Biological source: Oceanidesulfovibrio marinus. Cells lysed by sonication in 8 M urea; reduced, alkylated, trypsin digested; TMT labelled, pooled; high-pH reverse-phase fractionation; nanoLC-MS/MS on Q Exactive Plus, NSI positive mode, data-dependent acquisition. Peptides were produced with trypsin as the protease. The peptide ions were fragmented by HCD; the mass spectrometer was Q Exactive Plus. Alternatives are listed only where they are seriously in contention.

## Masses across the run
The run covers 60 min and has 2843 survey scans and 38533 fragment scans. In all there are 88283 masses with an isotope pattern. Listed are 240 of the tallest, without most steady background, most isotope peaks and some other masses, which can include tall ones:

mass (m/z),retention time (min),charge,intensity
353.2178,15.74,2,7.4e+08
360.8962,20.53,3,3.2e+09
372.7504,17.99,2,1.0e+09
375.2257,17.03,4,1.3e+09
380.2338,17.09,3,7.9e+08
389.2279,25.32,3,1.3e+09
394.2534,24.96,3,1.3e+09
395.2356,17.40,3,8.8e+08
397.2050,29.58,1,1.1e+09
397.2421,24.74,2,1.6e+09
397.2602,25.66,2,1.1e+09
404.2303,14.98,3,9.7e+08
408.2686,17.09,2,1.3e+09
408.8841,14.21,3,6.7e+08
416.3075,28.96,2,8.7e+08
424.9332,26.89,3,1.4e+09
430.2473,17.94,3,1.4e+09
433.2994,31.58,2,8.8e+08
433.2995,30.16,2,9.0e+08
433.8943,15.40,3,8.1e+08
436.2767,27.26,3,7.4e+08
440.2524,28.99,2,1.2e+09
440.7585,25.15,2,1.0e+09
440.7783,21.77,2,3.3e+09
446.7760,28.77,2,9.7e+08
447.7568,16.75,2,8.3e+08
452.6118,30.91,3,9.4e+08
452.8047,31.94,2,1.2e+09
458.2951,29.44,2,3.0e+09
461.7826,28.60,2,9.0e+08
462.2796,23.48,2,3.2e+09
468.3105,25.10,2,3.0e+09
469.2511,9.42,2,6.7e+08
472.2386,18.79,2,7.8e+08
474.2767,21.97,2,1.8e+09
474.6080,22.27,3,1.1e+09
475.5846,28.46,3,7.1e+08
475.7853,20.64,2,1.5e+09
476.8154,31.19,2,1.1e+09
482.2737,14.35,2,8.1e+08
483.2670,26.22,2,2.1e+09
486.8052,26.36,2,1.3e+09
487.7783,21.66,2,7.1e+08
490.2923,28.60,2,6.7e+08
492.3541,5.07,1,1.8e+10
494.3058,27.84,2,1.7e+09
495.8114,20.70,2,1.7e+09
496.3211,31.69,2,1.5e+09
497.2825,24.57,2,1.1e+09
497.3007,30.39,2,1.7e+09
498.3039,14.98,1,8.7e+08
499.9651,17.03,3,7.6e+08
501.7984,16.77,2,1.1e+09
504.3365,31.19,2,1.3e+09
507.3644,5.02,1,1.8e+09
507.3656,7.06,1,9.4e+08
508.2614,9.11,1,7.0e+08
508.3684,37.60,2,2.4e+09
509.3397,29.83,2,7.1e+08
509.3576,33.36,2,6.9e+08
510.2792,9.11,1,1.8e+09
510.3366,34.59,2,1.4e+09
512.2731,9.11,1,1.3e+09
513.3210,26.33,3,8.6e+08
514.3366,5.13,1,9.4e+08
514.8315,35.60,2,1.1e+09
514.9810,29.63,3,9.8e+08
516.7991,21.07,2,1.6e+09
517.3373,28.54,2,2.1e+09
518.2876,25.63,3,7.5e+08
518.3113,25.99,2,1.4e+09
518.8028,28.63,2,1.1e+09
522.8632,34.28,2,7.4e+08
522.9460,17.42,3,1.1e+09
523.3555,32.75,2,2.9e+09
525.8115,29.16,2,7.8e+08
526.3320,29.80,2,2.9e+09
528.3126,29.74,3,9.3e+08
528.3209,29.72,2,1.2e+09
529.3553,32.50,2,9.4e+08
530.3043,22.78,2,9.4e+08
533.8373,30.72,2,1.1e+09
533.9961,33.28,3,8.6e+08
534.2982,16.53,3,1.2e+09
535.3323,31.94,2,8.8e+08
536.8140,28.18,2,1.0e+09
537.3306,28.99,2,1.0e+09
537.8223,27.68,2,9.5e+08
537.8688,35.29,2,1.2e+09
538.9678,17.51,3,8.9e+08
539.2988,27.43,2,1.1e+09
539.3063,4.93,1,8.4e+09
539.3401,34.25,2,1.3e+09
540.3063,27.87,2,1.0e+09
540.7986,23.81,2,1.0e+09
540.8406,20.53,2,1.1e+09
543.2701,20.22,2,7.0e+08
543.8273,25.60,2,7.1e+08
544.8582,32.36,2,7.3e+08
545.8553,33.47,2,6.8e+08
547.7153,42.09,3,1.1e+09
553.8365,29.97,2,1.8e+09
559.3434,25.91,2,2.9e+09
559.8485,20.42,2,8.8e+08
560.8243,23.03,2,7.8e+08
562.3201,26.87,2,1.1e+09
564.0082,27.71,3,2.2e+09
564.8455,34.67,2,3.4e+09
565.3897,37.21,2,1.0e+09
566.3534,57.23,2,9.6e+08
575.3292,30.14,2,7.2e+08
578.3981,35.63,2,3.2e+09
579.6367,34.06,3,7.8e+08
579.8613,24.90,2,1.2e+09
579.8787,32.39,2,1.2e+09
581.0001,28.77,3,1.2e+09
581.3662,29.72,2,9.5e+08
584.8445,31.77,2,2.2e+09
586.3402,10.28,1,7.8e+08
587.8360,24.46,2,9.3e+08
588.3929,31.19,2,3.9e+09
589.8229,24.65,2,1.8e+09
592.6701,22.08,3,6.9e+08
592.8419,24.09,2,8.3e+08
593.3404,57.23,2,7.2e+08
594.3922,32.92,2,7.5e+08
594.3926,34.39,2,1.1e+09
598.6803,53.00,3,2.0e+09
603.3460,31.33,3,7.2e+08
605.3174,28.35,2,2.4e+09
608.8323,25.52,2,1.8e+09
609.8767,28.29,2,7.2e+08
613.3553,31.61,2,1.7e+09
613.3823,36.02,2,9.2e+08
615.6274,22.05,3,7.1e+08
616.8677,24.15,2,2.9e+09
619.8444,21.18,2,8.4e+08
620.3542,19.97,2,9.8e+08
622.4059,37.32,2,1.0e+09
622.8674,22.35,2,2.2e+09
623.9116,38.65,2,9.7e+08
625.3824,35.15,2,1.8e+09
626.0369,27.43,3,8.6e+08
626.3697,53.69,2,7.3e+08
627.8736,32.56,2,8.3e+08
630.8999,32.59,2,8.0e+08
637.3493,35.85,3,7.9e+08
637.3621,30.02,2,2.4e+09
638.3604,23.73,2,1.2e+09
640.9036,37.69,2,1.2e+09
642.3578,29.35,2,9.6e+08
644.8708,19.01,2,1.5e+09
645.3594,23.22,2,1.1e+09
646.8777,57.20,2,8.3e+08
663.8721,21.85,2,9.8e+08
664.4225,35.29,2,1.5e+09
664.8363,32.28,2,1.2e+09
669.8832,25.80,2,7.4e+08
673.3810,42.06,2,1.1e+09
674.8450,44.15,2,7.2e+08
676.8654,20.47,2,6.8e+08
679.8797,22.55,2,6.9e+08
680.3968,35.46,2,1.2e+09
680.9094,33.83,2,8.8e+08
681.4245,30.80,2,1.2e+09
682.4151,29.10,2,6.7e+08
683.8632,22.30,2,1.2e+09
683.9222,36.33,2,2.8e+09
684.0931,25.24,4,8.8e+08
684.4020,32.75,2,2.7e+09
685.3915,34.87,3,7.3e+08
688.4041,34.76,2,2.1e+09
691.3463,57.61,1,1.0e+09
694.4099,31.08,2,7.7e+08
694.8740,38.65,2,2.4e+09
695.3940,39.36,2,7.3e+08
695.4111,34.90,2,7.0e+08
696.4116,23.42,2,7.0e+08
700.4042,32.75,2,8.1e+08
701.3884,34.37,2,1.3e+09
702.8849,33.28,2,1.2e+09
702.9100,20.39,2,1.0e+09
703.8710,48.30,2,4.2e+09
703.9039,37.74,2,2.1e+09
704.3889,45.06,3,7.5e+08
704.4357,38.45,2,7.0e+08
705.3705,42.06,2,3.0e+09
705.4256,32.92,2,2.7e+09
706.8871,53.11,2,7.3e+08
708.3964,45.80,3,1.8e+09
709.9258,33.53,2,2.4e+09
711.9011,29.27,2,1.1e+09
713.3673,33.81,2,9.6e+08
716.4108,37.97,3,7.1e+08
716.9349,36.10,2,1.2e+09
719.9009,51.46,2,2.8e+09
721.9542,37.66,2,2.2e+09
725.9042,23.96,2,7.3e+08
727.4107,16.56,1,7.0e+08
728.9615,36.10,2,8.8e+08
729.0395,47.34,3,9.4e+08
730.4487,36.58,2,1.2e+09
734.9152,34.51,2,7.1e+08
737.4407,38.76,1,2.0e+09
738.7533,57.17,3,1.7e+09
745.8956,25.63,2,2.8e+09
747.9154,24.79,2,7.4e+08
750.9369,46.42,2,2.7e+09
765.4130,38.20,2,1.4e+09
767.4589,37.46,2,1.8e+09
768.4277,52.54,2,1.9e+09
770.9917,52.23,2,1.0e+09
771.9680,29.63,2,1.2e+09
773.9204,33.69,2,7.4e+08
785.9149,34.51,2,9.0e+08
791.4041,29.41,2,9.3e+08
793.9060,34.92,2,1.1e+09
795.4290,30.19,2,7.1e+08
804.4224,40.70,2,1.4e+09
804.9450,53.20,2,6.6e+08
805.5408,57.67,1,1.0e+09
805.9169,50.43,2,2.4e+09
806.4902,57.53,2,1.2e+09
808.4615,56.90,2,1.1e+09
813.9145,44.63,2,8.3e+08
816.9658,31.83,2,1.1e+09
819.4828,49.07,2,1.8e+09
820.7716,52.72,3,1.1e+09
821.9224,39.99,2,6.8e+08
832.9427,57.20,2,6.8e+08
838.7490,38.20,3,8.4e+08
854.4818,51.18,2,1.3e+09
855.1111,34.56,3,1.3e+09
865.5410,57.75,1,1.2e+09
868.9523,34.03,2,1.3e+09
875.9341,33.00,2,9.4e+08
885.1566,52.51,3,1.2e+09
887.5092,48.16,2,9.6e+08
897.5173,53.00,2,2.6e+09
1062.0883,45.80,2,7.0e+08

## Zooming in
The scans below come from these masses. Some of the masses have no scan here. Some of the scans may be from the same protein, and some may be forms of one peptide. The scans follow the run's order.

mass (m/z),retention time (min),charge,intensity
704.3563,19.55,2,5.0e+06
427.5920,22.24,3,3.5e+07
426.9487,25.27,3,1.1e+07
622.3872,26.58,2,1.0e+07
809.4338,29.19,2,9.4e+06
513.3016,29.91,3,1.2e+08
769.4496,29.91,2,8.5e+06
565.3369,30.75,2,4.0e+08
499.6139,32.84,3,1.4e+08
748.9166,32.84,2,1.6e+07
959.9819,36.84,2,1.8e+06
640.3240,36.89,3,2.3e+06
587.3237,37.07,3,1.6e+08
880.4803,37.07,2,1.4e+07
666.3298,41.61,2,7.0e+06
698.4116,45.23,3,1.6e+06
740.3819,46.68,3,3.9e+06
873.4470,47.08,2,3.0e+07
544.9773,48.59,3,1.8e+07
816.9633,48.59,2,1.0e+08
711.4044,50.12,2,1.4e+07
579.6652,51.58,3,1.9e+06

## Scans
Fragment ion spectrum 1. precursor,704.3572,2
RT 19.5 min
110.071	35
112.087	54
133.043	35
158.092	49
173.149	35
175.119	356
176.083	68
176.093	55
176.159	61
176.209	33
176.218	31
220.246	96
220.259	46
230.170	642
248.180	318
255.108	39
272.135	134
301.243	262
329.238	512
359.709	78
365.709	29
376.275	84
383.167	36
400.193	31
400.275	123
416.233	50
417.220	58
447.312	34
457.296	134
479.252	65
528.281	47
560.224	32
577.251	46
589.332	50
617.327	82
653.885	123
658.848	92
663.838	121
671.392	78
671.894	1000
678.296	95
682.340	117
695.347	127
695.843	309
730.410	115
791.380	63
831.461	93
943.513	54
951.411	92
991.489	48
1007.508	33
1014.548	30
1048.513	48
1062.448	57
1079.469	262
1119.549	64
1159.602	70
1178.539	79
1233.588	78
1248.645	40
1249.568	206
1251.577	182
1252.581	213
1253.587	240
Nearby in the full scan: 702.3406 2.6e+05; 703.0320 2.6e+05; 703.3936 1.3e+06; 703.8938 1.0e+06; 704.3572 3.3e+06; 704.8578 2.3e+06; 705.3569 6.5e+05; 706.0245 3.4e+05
Hits:
1. (tmt)-VQC(cam)LTC(cam)GANR	99%
From: Uncharacterized protein (DQK91_11545, A0A6P1ZFL5)
Peak identities:
immonium R-NH3 112.087
immonium C(cam) 133.043
y1-NH3 158.092
y1 175.119
tag ion 230.170
y2-NH3 272.135
a1 301.243
b1 329.238
y4-NH3 400.193
y4 417.220
b2 457.296
y5-NH3 560.224
y5 577.251
a3 589.332
b3 617.327
y6 678.296
p-H2O++ 695.347
p-NH3++ 695.843
b4 730.410
y7 791.380
b5 831.461
y8 951.411
b6 991.489
b7 1048.513
y9-NH3 1062.448
y9 1079.469
b8 1119.549
b9 1233.588

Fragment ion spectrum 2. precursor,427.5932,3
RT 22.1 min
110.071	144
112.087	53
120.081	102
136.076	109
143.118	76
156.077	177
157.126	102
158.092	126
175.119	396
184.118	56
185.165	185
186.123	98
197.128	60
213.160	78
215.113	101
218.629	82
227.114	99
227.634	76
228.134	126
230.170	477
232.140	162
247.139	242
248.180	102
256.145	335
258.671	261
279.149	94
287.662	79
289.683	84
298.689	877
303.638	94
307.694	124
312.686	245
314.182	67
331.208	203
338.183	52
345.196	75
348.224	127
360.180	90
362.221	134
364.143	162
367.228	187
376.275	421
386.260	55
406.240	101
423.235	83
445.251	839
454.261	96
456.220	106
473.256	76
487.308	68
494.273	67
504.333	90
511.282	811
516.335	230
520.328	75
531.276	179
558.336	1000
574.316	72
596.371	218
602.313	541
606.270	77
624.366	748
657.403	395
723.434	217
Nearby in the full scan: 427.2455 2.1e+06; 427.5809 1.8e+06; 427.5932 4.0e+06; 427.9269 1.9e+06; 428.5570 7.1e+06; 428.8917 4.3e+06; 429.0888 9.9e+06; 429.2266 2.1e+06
Hits:
1. (tmt)-HSGIVLNVGR	99%
From: D-lactate dehydrogenase (cytochrome) (DQK91_07970, A0A6P1ZIW2)
Peak identities:
immonium H 110.071
immonium R-NH3 112.087
y1-NH3 158.092
y1 175.119
b1++ 184.118
int(IV-CO) 185.165
int(IV) 213.160
y2-NH3 215.113
b2-H2O++ 218.629
b2++ 227.634
int(LN) 228.134
tag ion 230.170
y2 232.140
b3-H2O++ 247.139
b3++ 256.145
b4++ 312.686
y3-NH3 314.182
y3 331.208
b5++ 362.221
b1 367.228
y4 445.251
b2 454.261
b3 511.282
y5 558.336
a4 596.371
b4 624.366
y6 657.403
b5 723.434

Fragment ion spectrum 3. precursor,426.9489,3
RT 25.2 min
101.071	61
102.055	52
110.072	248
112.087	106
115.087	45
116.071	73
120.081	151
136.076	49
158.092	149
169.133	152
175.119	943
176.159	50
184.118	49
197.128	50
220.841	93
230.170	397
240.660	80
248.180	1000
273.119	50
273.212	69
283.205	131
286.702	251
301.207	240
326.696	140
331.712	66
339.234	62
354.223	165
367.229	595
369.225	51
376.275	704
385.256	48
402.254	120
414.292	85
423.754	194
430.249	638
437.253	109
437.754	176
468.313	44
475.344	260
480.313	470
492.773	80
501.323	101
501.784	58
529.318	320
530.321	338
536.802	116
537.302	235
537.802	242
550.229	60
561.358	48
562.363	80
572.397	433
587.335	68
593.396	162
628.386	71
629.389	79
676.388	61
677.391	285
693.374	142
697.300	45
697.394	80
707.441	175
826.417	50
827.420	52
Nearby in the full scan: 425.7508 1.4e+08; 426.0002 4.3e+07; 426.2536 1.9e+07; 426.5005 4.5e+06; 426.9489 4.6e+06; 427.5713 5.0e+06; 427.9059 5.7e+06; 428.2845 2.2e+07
Hits:
1. (tmt)-HLLNPVK(tmt)	98%
From: Heterodisulfide reductase subunit E (DQK91_02320, A0A6P1ZQN0)
Peak identities:
immonium H 110.072
b1++ 184.118
tag ion 230.170
b2++ 240.660
y3++ 286.702
a1 339.234
b4++ 354.223
b1 367.229
y1 376.275
y2 475.344
b2 480.313
y3 572.397
b3 593.396
b4 707.441

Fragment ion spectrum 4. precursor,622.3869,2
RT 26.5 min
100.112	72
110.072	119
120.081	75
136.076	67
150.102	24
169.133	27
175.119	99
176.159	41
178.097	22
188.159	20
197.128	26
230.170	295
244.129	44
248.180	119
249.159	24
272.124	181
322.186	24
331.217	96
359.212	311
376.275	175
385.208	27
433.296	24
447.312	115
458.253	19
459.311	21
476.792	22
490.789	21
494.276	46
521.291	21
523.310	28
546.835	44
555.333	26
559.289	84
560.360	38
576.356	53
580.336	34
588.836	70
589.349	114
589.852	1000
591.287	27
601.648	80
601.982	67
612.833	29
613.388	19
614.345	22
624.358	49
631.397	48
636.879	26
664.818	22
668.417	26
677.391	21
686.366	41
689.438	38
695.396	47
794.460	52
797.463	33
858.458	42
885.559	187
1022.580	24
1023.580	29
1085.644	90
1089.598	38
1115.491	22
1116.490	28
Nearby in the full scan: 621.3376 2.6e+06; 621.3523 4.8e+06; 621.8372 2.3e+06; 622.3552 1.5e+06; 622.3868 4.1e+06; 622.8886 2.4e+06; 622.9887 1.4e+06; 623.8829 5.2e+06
Hits:
1. (tmt)-EPVIEAK(tmt)	99%
From: D-lactate dehydrogenase (cytochrome) (DQK91_07970, A0A6P1ZIW2)
Peak identities:
tag ion 230.170
a1 331.217
b1 359.212
y1 376.275
y2 447.312
b3 555.333
y3 576.356
b4 668.417
y4 689.438
b5 797.463
y6 885.559

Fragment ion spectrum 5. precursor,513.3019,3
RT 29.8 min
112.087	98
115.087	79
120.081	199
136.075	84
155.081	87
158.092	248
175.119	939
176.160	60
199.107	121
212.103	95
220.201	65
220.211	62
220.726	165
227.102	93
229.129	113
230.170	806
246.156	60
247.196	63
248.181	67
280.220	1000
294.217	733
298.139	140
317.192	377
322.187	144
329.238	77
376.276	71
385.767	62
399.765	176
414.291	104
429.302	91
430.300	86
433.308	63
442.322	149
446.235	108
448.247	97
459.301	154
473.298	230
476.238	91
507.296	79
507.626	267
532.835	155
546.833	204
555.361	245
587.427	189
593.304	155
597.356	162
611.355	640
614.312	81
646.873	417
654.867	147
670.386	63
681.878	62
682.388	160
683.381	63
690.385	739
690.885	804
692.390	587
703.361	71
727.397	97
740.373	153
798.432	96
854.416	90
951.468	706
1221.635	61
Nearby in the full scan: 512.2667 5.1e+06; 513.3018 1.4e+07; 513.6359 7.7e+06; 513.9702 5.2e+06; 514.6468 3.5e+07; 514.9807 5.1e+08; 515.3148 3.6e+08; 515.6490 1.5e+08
Hits:
1. (tmt)-K(tmt)PNFFEAAR	99%
From: Heterodisulfide reductase subunit E (DQK91_02320, A0A6P1ZQN0)
Peak identities:
immonium R-NH3 112.087
immonium F 120.081
y1-NH3 158.092
y1 175.119
int(PN) 212.103
y2-NH3 229.129
tag ion 230.170
y2 246.156
b1++ 294.217
y3 317.192
b3++ 399.765
y4 446.235
b4++ 473.298
y8++ 476.238
p-H2O+++ 507.296
p-NH3+++ 507.626
b5++ 546.833
b1 587.427
y5 593.304
b6++ 611.355
b7++ 646.873
b8++ 682.388
y6 740.373
y7 854.416
y8 951.468

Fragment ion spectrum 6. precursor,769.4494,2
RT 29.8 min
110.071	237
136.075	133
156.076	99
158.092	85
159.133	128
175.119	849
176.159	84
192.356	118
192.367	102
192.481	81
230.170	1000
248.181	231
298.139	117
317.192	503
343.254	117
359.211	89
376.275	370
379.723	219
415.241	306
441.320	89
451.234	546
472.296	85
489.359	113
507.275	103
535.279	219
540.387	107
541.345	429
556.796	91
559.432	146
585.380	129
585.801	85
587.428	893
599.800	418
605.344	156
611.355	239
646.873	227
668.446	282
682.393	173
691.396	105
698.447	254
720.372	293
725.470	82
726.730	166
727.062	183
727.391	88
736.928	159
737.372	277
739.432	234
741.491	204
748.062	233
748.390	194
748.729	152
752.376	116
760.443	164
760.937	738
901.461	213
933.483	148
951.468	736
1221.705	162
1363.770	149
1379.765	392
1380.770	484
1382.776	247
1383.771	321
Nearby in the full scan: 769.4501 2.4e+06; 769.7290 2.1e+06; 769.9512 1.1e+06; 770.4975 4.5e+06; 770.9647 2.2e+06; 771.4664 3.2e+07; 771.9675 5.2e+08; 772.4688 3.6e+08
The same neutral mass as scan 5, in a different charge state and at about the same time. Shared peaks include that scan's b1, b6++, b7++, b8++, y1, y3 and y8.
Hits:
1. (tmt)-K(tmt)PNFFEAAR	90%
From: Heterodisulfide reductase subunit E (DQK91_02320, A0A6P1ZQN0)
Peak identities:
y1-NH3 158.092
y1 175.119
tag ion 230.170
y3 317.192
a1 559.432
b1 587.428
b6++ 611.355
b7++ 646.873
b8++ 682.393
p-H2O++ 760.443
p-NH3++ 760.937
y8 951.468
b6 1221.705
b8 1363.770

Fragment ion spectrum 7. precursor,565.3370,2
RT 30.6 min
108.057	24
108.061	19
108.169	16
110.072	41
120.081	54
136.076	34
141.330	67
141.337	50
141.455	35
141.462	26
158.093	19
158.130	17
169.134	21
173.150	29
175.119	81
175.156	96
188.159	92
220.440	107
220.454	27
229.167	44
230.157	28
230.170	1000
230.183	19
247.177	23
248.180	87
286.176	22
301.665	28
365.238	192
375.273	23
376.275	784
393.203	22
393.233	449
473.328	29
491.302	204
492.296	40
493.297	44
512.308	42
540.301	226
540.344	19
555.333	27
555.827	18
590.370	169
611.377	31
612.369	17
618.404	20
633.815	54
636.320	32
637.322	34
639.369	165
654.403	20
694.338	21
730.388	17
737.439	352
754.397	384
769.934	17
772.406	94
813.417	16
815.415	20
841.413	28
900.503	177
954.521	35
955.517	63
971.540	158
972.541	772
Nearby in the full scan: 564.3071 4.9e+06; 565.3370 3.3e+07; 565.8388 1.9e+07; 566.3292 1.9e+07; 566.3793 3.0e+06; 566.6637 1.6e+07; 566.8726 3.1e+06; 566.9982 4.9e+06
Hits: unknown

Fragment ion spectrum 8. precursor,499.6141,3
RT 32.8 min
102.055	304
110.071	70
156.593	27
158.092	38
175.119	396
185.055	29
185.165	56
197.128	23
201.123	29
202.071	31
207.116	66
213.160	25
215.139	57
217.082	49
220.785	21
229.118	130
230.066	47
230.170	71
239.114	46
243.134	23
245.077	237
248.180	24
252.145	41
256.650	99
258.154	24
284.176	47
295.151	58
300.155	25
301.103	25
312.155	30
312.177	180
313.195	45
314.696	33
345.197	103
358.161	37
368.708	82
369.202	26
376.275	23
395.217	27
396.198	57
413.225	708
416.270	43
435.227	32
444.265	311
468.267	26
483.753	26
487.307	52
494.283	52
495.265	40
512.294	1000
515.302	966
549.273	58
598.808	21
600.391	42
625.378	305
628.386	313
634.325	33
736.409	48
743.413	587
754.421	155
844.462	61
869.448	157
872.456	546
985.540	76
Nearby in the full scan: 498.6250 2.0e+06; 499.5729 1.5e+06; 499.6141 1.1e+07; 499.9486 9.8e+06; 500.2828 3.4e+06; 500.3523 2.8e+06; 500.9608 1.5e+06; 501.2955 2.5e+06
Hits:
1. (tmt)-DVALDEIVTHR	99%
From: Heterodisulfide reductase subunit E (DQK91_02320, A0A6P1ZQN0)
Peak identities:
immonium E 102.055
immonium H 110.071
y2++ 156.593
y1-NH3 158.092
y1 175.119
int(IV-CO) 185.165
int(VT) 201.123
y3++ 207.116
int(IV) 213.160
int(EI-CO) 215.139
int(DE-CO) 217.082
int(LD) 229.118
tag ion 230.170
int(TH) 239.114
int(EI) 243.134
int(DE) 245.077
y4++ 256.650
y2-NH3 295.151
int(ALD) 300.155
y2 312.177
y5++ 313.195
b1 345.197
int(LDE) 358.161
y6-H2O++ 368.708
y6-NH3++ 369.202
y3-H2O 395.217
y3-NH3 396.198
y3 413.225
a2 416.270
y7++ 435.227
b2 444.265
a3 487.307
y4-H2O 494.283
y4-NH3 495.265
y4 512.294
b3 515.302
a4 600.391
y5 625.378
b4 628.386
y6-H2O 736.409
b5 743.413
y6 754.421
a6 844.462
y7 869.448
b6 872.456
b7 985.540

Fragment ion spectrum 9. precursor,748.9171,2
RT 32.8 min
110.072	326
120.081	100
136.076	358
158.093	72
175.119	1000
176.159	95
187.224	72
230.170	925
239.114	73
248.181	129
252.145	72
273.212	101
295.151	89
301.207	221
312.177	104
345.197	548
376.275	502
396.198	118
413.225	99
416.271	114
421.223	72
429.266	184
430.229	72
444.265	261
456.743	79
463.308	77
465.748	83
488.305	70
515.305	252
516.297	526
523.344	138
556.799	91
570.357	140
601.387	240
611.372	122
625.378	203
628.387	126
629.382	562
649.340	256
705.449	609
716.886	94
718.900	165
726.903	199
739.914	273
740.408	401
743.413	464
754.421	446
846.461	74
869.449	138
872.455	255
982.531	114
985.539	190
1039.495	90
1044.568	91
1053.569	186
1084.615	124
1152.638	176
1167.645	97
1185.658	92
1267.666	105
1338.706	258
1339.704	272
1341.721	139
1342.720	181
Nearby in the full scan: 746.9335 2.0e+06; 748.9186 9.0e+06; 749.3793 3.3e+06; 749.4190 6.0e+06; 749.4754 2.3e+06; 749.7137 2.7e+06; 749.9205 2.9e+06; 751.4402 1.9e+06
Same neutral mass as scan 8, in a different charge state and at about the same time. Recurring here: that scan's b6, b7, y1, y2, y3, y5, y6 and y7.
Hits:
1. (tmt)-DVALDEIVTHR	99%
From: Heterodisulfide reductase subunit E (DQK91_02320, A0A6P1ZQN0)
Peak identities:
immonium H 110.072
y1-NH3 158.093
y1 175.119
tag ion 230.170
int(TH) 239.114
y2-NH3 295.151
y2 312.177
b1 345.197
y3-NH3 396.198
y3 413.225
a2 416.271
b2 444.265
b3 515.305
y5 625.378
b4 628.387
p-H2O++ 739.914
p-NH3++ 740.408
b5 743.413
y6 754.421
y7 869.449
b6 872.455
y8 982.531
b7 985.539
y9 1053.569
b8 1084.615
y10 1152.638
b9-H2O 1167.645
b9 1185.658

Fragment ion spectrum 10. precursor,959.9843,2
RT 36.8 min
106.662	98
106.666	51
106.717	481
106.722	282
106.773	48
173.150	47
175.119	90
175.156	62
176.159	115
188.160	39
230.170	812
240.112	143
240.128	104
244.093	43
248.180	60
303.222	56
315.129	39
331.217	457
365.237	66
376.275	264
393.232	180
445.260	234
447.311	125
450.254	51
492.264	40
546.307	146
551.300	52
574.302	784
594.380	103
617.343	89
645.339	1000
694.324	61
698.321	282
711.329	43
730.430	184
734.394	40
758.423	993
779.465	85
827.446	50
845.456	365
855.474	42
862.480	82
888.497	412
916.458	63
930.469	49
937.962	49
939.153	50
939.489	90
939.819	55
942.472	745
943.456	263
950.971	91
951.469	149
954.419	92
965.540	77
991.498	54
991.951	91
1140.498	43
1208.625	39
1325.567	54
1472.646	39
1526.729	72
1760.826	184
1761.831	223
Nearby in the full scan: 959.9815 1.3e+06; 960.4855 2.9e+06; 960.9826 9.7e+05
Hits:
1. (tmt)-YGTC(cam)GGEWGQFAK(tmt)	90%
From: D-lactate dehydrogenase (cytochrome) (DQK91_07970, A0A6P1ZIW2)
Peak identities:
tag ion 230.170
a1 365.237
y1 376.275
b1 393.232
y2 447.311
b2 450.254
b3 551.300
y3 594.380
b4 711.329
y5 779.465
p-H2O++ 950.971
p-NH3++ 951.469
b7 954.419
y6 965.540
b8 1140.498
y9 1208.625
b10 1325.567
b11 1472.646
y12 1526.729

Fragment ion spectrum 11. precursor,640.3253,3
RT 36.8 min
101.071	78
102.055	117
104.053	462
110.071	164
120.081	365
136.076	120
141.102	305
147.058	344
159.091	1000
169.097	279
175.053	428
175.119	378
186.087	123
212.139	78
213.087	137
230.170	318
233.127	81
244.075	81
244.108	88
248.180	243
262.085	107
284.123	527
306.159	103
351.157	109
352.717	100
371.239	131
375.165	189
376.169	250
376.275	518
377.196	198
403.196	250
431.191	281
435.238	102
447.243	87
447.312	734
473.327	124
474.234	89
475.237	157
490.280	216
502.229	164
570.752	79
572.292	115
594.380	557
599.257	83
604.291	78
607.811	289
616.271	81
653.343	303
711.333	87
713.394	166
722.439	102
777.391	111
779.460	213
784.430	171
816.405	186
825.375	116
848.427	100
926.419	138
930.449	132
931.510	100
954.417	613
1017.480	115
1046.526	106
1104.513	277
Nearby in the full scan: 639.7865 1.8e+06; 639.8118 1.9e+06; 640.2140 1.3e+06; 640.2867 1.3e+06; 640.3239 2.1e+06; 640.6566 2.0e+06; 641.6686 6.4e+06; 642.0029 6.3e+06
The same neutral mass as scan 10, at another charge and at about the same time. Recurring here: scan 10's b4, b7, y1, y2, y3 and y5.
Hits:
1. (tmt)-YGTC(cam)GGEWGQFAK(tmt)	99%
From: D-lactate dehydrogenase (cytochrome) (DQK91_07970, A0A6P1ZIW2)
Peak identities:
immonium Q 101.071
immonium E 102.055
immonium F 120.081
immonium Y 136.076
immonium W 159.091
tag ion 230.170
y1 376.275
y2 447.312
y3 594.380
b4 711.333
y4 722.439
y5 779.460
b6 825.375
a7 926.419
b7 954.417

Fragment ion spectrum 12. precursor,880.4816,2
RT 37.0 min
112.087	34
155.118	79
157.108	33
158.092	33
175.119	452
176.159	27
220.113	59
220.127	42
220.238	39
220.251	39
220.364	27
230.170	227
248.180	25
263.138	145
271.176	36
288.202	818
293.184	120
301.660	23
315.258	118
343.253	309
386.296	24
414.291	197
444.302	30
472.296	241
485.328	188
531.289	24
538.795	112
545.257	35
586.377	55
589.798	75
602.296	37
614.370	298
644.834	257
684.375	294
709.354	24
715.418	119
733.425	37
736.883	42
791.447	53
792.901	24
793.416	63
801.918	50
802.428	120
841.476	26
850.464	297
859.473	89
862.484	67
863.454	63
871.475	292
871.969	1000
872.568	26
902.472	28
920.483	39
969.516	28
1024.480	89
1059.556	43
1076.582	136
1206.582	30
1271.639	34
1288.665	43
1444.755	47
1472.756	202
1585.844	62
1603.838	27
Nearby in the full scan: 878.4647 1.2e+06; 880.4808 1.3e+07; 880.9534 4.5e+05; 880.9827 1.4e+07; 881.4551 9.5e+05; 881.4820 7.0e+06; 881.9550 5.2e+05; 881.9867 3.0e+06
Hits:
1. (tmt)-IEPDREFINELR	99%
From: Heterodisulfide reductase subunit E (DQK91_02320, A0A6P1ZQN0)
Peak identities:
immonium R-NH3 112.087
y1-H2O 157.108
y1-NH3 158.092
y1 175.119
tag ion 230.170
y2-NH3 271.176
y2 288.202
a1 315.258
b1 343.253
a2 444.302
b2 472.296
y4 531.289
y8++ 538.795
y10++ 644.834
b4 684.375
y11++ 709.354
b10++ 736.883
y6 791.447
b11++ 793.416
p-H2O++ 871.475
p-NH3++ 871.969
y7-H2O 902.472
y7 920.483
b6 969.516
y8-NH3 1059.556
y8 1076.582
y10-NH3 1271.639
y10 1288.665
a10 1444.755
b10 1472.756
b11 1585.844

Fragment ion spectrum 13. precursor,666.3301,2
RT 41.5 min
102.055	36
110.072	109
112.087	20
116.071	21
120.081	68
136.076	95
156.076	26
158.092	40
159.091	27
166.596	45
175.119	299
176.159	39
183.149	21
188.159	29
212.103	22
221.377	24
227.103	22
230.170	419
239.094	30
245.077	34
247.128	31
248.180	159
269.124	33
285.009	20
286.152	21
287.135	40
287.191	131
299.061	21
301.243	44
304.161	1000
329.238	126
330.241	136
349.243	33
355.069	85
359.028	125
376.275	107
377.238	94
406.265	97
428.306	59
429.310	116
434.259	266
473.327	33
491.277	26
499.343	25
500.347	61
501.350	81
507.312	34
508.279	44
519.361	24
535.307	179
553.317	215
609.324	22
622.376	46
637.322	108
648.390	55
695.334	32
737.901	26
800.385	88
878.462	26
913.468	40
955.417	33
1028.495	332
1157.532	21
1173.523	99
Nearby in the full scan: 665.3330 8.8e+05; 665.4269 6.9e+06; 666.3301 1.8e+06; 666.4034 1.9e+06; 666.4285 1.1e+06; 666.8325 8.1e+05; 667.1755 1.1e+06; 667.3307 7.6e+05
Hits:
1. (tmt)-FMEYLDER	99%
From: D-lactate dehydrogenase (cytochrome) (DQK91_07970, A0A6P1ZIW2)
Peak identities:
immonium E 102.055
immonium R-NH3 112.087
immonium F 120.081
immonium Y 136.076
y1-NH3 158.092
y1 175.119
tag ion 230.170
int(DE) 245.077
y2-H2O 286.152
y2-NH3 287.135
y2 304.161
a1 349.243
b1 377.238
b2 508.279
a3 609.324
b3 637.322
y5 695.334
b4 800.385
b5 913.468
y7 955.417
b6 1028.495
b7 1157.532

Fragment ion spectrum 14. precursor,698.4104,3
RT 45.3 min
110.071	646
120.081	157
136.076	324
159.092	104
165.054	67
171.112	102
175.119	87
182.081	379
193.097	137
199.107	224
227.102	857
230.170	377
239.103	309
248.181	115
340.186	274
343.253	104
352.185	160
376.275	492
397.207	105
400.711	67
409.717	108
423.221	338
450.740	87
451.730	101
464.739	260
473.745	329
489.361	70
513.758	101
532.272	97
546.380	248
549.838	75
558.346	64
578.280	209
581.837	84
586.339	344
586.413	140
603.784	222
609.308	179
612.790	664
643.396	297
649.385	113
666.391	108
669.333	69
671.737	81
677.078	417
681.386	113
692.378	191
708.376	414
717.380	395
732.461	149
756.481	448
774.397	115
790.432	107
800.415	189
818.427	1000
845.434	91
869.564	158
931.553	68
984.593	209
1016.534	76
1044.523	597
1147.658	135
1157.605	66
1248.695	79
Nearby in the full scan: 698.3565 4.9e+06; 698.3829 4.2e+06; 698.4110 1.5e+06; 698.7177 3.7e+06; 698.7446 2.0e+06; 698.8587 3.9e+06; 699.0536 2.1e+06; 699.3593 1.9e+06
Hits:
1. (tmt)-K(tmt)EM(ox)IWAQWGLK(tmt)	90%
From: Heterodisulfide reductase subunit E (DQK91_02320, A0A6P1ZQN0)
Peak identities:
immonium W 159.092
tag ion 230.170
y1 376.275
y2 489.361
y3 546.380
b5++ 581.837
p-CH4SO+++ 677.078
b7++ 681.386
y4 732.461
y6 931.553

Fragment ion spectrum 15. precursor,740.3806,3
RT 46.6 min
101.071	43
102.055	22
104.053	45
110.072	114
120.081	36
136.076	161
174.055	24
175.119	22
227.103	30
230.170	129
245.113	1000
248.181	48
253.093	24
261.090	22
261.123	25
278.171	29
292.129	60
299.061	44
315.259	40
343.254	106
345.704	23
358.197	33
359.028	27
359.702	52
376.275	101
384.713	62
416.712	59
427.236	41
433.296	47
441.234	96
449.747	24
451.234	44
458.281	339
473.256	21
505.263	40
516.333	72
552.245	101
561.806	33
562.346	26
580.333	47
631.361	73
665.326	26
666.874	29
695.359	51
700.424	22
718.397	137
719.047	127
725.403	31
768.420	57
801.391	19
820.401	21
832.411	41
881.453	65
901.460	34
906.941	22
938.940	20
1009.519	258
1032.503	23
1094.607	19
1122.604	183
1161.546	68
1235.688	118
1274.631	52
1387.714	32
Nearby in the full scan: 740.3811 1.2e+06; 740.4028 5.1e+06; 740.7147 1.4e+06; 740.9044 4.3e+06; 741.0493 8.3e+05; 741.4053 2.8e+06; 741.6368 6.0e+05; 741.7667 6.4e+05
Hits: unknown

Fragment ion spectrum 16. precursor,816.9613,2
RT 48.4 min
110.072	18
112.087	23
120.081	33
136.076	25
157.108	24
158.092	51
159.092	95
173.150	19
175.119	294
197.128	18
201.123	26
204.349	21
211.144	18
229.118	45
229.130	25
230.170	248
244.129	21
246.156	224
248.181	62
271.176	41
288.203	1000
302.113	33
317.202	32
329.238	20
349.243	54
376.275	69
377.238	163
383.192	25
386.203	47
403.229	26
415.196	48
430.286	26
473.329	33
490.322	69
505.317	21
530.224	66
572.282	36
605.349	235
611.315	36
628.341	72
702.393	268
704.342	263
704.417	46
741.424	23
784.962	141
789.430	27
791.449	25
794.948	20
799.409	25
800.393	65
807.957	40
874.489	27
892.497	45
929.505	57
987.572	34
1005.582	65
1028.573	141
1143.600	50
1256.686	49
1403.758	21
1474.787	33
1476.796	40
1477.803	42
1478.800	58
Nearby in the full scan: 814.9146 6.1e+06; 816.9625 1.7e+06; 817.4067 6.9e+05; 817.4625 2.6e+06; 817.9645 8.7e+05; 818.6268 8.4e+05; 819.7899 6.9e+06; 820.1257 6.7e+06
Hits:
1. (tmt)-FLDVSTLPVGEAR	99%
From: Uncharacterized protein (DQK91_11545, A0A6P1ZFL5)
Peak identities:
immonium R-NH3 112.087
immonium F 120.081
y1-H2O 157.108
y1-NH3 158.092
y1 175.119
y2-NH3 229.130
tag ion 230.170
y2 246.156
a1 349.243
b1 377.238
int(PVGE) 383.192
y4-NH3 415.196
b2 490.322
b3 605.349
y6-NH3 611.315
y6 628.341
b4 704.417
y7 741.424
b5 791.449
p-H2O++ 807.957
b6-H2O 874.489
b6 892.497
y9 929.505
b7-H2O 987.572
b7 1005.582
y10 1028.573
y11 1143.600
y12 1256.686

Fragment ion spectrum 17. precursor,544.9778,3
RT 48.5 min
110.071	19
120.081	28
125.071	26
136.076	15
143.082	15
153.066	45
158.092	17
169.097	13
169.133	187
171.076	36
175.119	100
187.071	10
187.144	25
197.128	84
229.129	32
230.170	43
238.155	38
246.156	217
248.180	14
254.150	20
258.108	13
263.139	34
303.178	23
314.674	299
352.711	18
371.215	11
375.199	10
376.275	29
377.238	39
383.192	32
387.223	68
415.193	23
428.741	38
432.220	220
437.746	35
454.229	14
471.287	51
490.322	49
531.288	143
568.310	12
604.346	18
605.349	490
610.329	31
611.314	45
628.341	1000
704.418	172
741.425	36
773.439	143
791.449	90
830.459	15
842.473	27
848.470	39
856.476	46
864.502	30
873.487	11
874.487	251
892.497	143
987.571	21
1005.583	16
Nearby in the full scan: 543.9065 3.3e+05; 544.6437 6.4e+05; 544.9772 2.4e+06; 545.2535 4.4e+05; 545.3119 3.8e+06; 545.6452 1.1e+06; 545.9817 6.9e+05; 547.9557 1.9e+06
Same neutral mass as scan 16, at another charge and at about the same time. The peaks in common include scan 16's b4, b5, b6, b7, y1, y2, y6 and y7.
Hits:
1. (tmt)-FLDVSTLPVGEAR	99%
From: Uncharacterized protein (DQK91_11545, A0A6P1ZFL5)
Peak identities:
immonium F 120.081
y1-NH3 158.092
int(PV-CO) 169.133
y1 175.119
int(GE) 187.071
int(PV) 197.128
y2-NH3 229.129
tag ion 230.170
y2 246.156
int(PVG) 254.150
int(GEA) 258.108
y6++ 314.674
y7++ 371.215
y3 375.199
b1 377.238
int(PVGE) 383.192
y4-NH3 415.193
y4 432.220
int(PVGEA) 454.229
b2 490.322
y5 531.288
b3 605.349
y6-H2O 610.329
y6-NH3 611.314
y6 628.341
b4 704.418
y7 741.425
b5-H2O 773.439
b5 791.449
y8 842.473
a6 864.502
b6-H2O 874.487
b6 892.497
b7-H2O 987.571
b7 1005.583

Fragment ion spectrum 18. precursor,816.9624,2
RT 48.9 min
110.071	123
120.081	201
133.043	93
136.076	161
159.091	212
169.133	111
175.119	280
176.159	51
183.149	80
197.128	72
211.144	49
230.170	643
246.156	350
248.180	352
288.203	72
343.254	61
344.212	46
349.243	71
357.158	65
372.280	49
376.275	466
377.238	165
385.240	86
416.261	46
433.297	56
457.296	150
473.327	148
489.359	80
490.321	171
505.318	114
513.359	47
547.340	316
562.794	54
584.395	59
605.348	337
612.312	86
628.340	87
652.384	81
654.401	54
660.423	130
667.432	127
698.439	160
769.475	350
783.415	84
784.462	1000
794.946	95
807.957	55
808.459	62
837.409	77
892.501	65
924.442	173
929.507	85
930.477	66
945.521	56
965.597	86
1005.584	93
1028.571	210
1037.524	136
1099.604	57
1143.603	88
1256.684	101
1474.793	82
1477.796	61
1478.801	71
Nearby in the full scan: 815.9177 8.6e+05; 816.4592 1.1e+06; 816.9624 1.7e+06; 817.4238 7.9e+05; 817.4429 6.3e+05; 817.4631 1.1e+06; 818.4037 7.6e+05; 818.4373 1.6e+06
Same neutral mass as scan 17, at another charge and at about the same time. Recurring here: scan 17's b1, b2, b3, b6, b7, y1, y2 and y6.
Hits:
1. (tmt)-FLDVSTLPVGEAR	99%
From: Uncharacterized protein (DQK91_11545, A0A6P1ZFL5)
Peak identities:
immonium F 120.081
y1 175.119
tag ion 230.170
y2 246.156
a1 349.243
b1 377.238
b2 490.321
b3 605.348
y6 628.340
p-H2O++ 807.957
p-H2O++ iso1 808.459
b6 892.501
y9 929.507
b7 1005.584
y10 1028.571
y11 1143.603
y12 1256.684

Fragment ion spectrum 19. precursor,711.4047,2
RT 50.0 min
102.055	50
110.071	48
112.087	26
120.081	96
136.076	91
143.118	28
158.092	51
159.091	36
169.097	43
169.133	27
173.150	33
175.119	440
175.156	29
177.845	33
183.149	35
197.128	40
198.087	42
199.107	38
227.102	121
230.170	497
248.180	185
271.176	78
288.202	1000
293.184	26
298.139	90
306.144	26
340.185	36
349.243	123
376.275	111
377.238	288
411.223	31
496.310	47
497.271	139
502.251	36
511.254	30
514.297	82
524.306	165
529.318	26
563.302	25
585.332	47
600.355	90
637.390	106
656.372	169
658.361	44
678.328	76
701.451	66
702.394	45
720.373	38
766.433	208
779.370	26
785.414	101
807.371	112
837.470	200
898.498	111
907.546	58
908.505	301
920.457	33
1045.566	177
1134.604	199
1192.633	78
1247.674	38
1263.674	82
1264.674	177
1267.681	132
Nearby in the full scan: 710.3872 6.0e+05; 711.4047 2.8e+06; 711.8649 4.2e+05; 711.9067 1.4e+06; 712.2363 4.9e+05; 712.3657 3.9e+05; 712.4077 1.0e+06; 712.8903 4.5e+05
Hits:
1. (tmt)-FFLEAAPEIR	99%
From: Cytidylate kinase (cmk, A0ABX6NG19)
Peak identities:
immonium E 102.055
immonium R-NH3 112.087
immonium F 120.081
y1-NH3 158.092
int(AP) 169.097
y1 175.119
int(PE-CO) 199.107
int(PE) 227.102
tag ion 230.170
y2-NH3 271.176
y2 288.202
int(APE) 298.139
int(PEI) 340.185
a1 349.243
b1 377.238
int(APEI) 411.223
a2 496.310
y4-NH3 497.271
y4 514.297
b2 524.306
y5 585.332
b3 637.390
y6 656.372
p-H2O++ 702.394
b4 766.433
y7 785.414
b5 837.470
y8 898.498
b6 908.505
y9 1045.566
b8 1134.604

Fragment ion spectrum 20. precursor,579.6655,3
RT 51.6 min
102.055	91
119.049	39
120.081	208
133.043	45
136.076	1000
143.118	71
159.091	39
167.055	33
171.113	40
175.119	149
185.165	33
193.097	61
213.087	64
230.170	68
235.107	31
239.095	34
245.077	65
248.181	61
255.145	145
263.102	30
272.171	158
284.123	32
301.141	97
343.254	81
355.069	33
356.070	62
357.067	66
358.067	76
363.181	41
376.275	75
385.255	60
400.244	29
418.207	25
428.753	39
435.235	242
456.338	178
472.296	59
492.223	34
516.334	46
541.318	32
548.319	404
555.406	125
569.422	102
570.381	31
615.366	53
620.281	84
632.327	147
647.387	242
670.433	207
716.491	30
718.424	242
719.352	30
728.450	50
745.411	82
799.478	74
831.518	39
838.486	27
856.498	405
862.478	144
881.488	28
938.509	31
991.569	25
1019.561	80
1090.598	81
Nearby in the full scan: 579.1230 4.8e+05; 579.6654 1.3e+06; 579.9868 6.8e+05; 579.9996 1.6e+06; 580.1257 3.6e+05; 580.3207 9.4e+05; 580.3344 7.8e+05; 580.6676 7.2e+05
Hits:
1. (tmt)-LLVDEGYAVLYPR	99%
From: Response regulator transcription factor (DQK91_19395, A0A6P1ZB01)
Peak identities:
immonium E 102.055
immonium Y 136.076
int(AV-CO) 143.118
int(AV) 171.113
y1 175.119
tag ion 230.170
int(YA) 235.107
int(DE) 245.077
y2-NH3 255.145
y2 272.171
b1 343.254
y3-NH3 418.207
y3 435.235
b2 456.338
y4 548.319
b3 555.406
y11-H2O++ 632.327
y5 647.387
b4 670.433
y6 718.424
b5 799.478
b6-H2O 838.486
b6 856.498
y7 881.488
y8 938.509
a7 991.569
b7 1019.561
b8 1090.598

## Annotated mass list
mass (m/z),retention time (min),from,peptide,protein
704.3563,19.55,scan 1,(tmt)-VQC(cam)LTC(cam)GANR,Uncharacterized protein (A0A6P1ZFL5)
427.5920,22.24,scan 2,(tmt)-HSGIVLNVGR,D-lactate dehydrogenase (cytochrome) (A0A6P1ZIW2)
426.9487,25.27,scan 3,(tmt)-HLLNPVK(tmt),Heterodisulfide reductase subunit E (A0A6P1ZQN0)
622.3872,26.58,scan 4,(tmt)-EPVIEAK(tmt),D-lactate dehydrogenase (cytochrome) (A0A6P1ZIW2)
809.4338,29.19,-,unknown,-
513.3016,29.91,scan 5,(tmt)-K(tmt)PNFFEAAR,Heterodisulfide reductase subunit E (A0A6P1ZQN0)
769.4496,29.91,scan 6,(tmt)-K(tmt)PNFFEAAR,Heterodisulfide reductase subunit E (A0A6P1ZQN0)
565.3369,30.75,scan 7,unknown,-
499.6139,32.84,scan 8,(tmt)-DVALDEIVTHR,Heterodisulfide reductase subunit E (A0A6P1ZQN0)
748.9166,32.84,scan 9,(tmt)-DVALDEIVTHR,Heterodisulfide reductase subunit E (A0A6P1ZQN0)
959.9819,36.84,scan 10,(tmt)-YGTC(cam)GGEWGQFAK(tmt),D-lactate dehydrogenase (cytochrome) (A0A6P1ZIW2)
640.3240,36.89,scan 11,(tmt)-YGTC(cam)GGEWGQFAK(tmt),D-lactate dehydrogenase (cytochrome) (A0A6P1ZIW2)
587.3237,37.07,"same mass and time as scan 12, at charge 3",(tmt)-IEPDREFINELR,Heterodisulfide reductase subunit E (A0A6P1ZQN0)
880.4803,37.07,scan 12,(tmt)-IEPDREFINELR,Heterodisulfide reductase subunit E (A0A6P1ZQN0)
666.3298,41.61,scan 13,(tmt)-FMEYLDER,D-lactate dehydrogenase (cytochrome) (A0A6P1ZIW2)
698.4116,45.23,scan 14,(tmt)-K(tmt)EM(ox)IWAQWGLK(tmt),Heterodisulfide reductase subunit E (A0A6P1ZQN0)
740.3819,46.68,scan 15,unknown,-
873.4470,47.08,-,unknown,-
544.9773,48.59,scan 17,(tmt)-FLDVSTLPVGEAR,Uncharacterized protein (A0A6P1ZFL5)
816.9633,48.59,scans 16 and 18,(tmt)-FLDVSTLPVGEAR,Uncharacterized protein (A0A6P1ZFL5)
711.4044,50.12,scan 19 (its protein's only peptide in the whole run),(tmt)-FFLEAAPEIR,cmk (rests on one peptide)
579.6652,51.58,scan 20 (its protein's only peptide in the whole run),(tmt)-LLVDEGYAVLYPR,Response regulator transcription factor (A0A6P1ZB01) (rests on one peptide)

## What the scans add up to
- Scans 1, 16, 17 and 18: 2 peptides of Uncharacterized protein (DQK91_11545, A0A6P1ZFL5). These scans cover residues 12-21 and 50-62 of its 113 residues.
- Scans 2, 4, 10, 11 and 13: 4 peptides of D-lactate dehydrogenase (cytochrome) (DQK91_07970, A0A6P1ZIW2). These scans cover residues 98-107, 263-270, 315-321 and 430-442 of its 479 residues.
- Scans 3, 5, 6, 8, 9, 12 and 14: 5 peptides of Heterodisulfide reductase subunit E (DQK91_02320, A0A6P1ZQN0). These scans cover residues 7-18, 50-60, 200-219 and 277-283 of its 401 residues.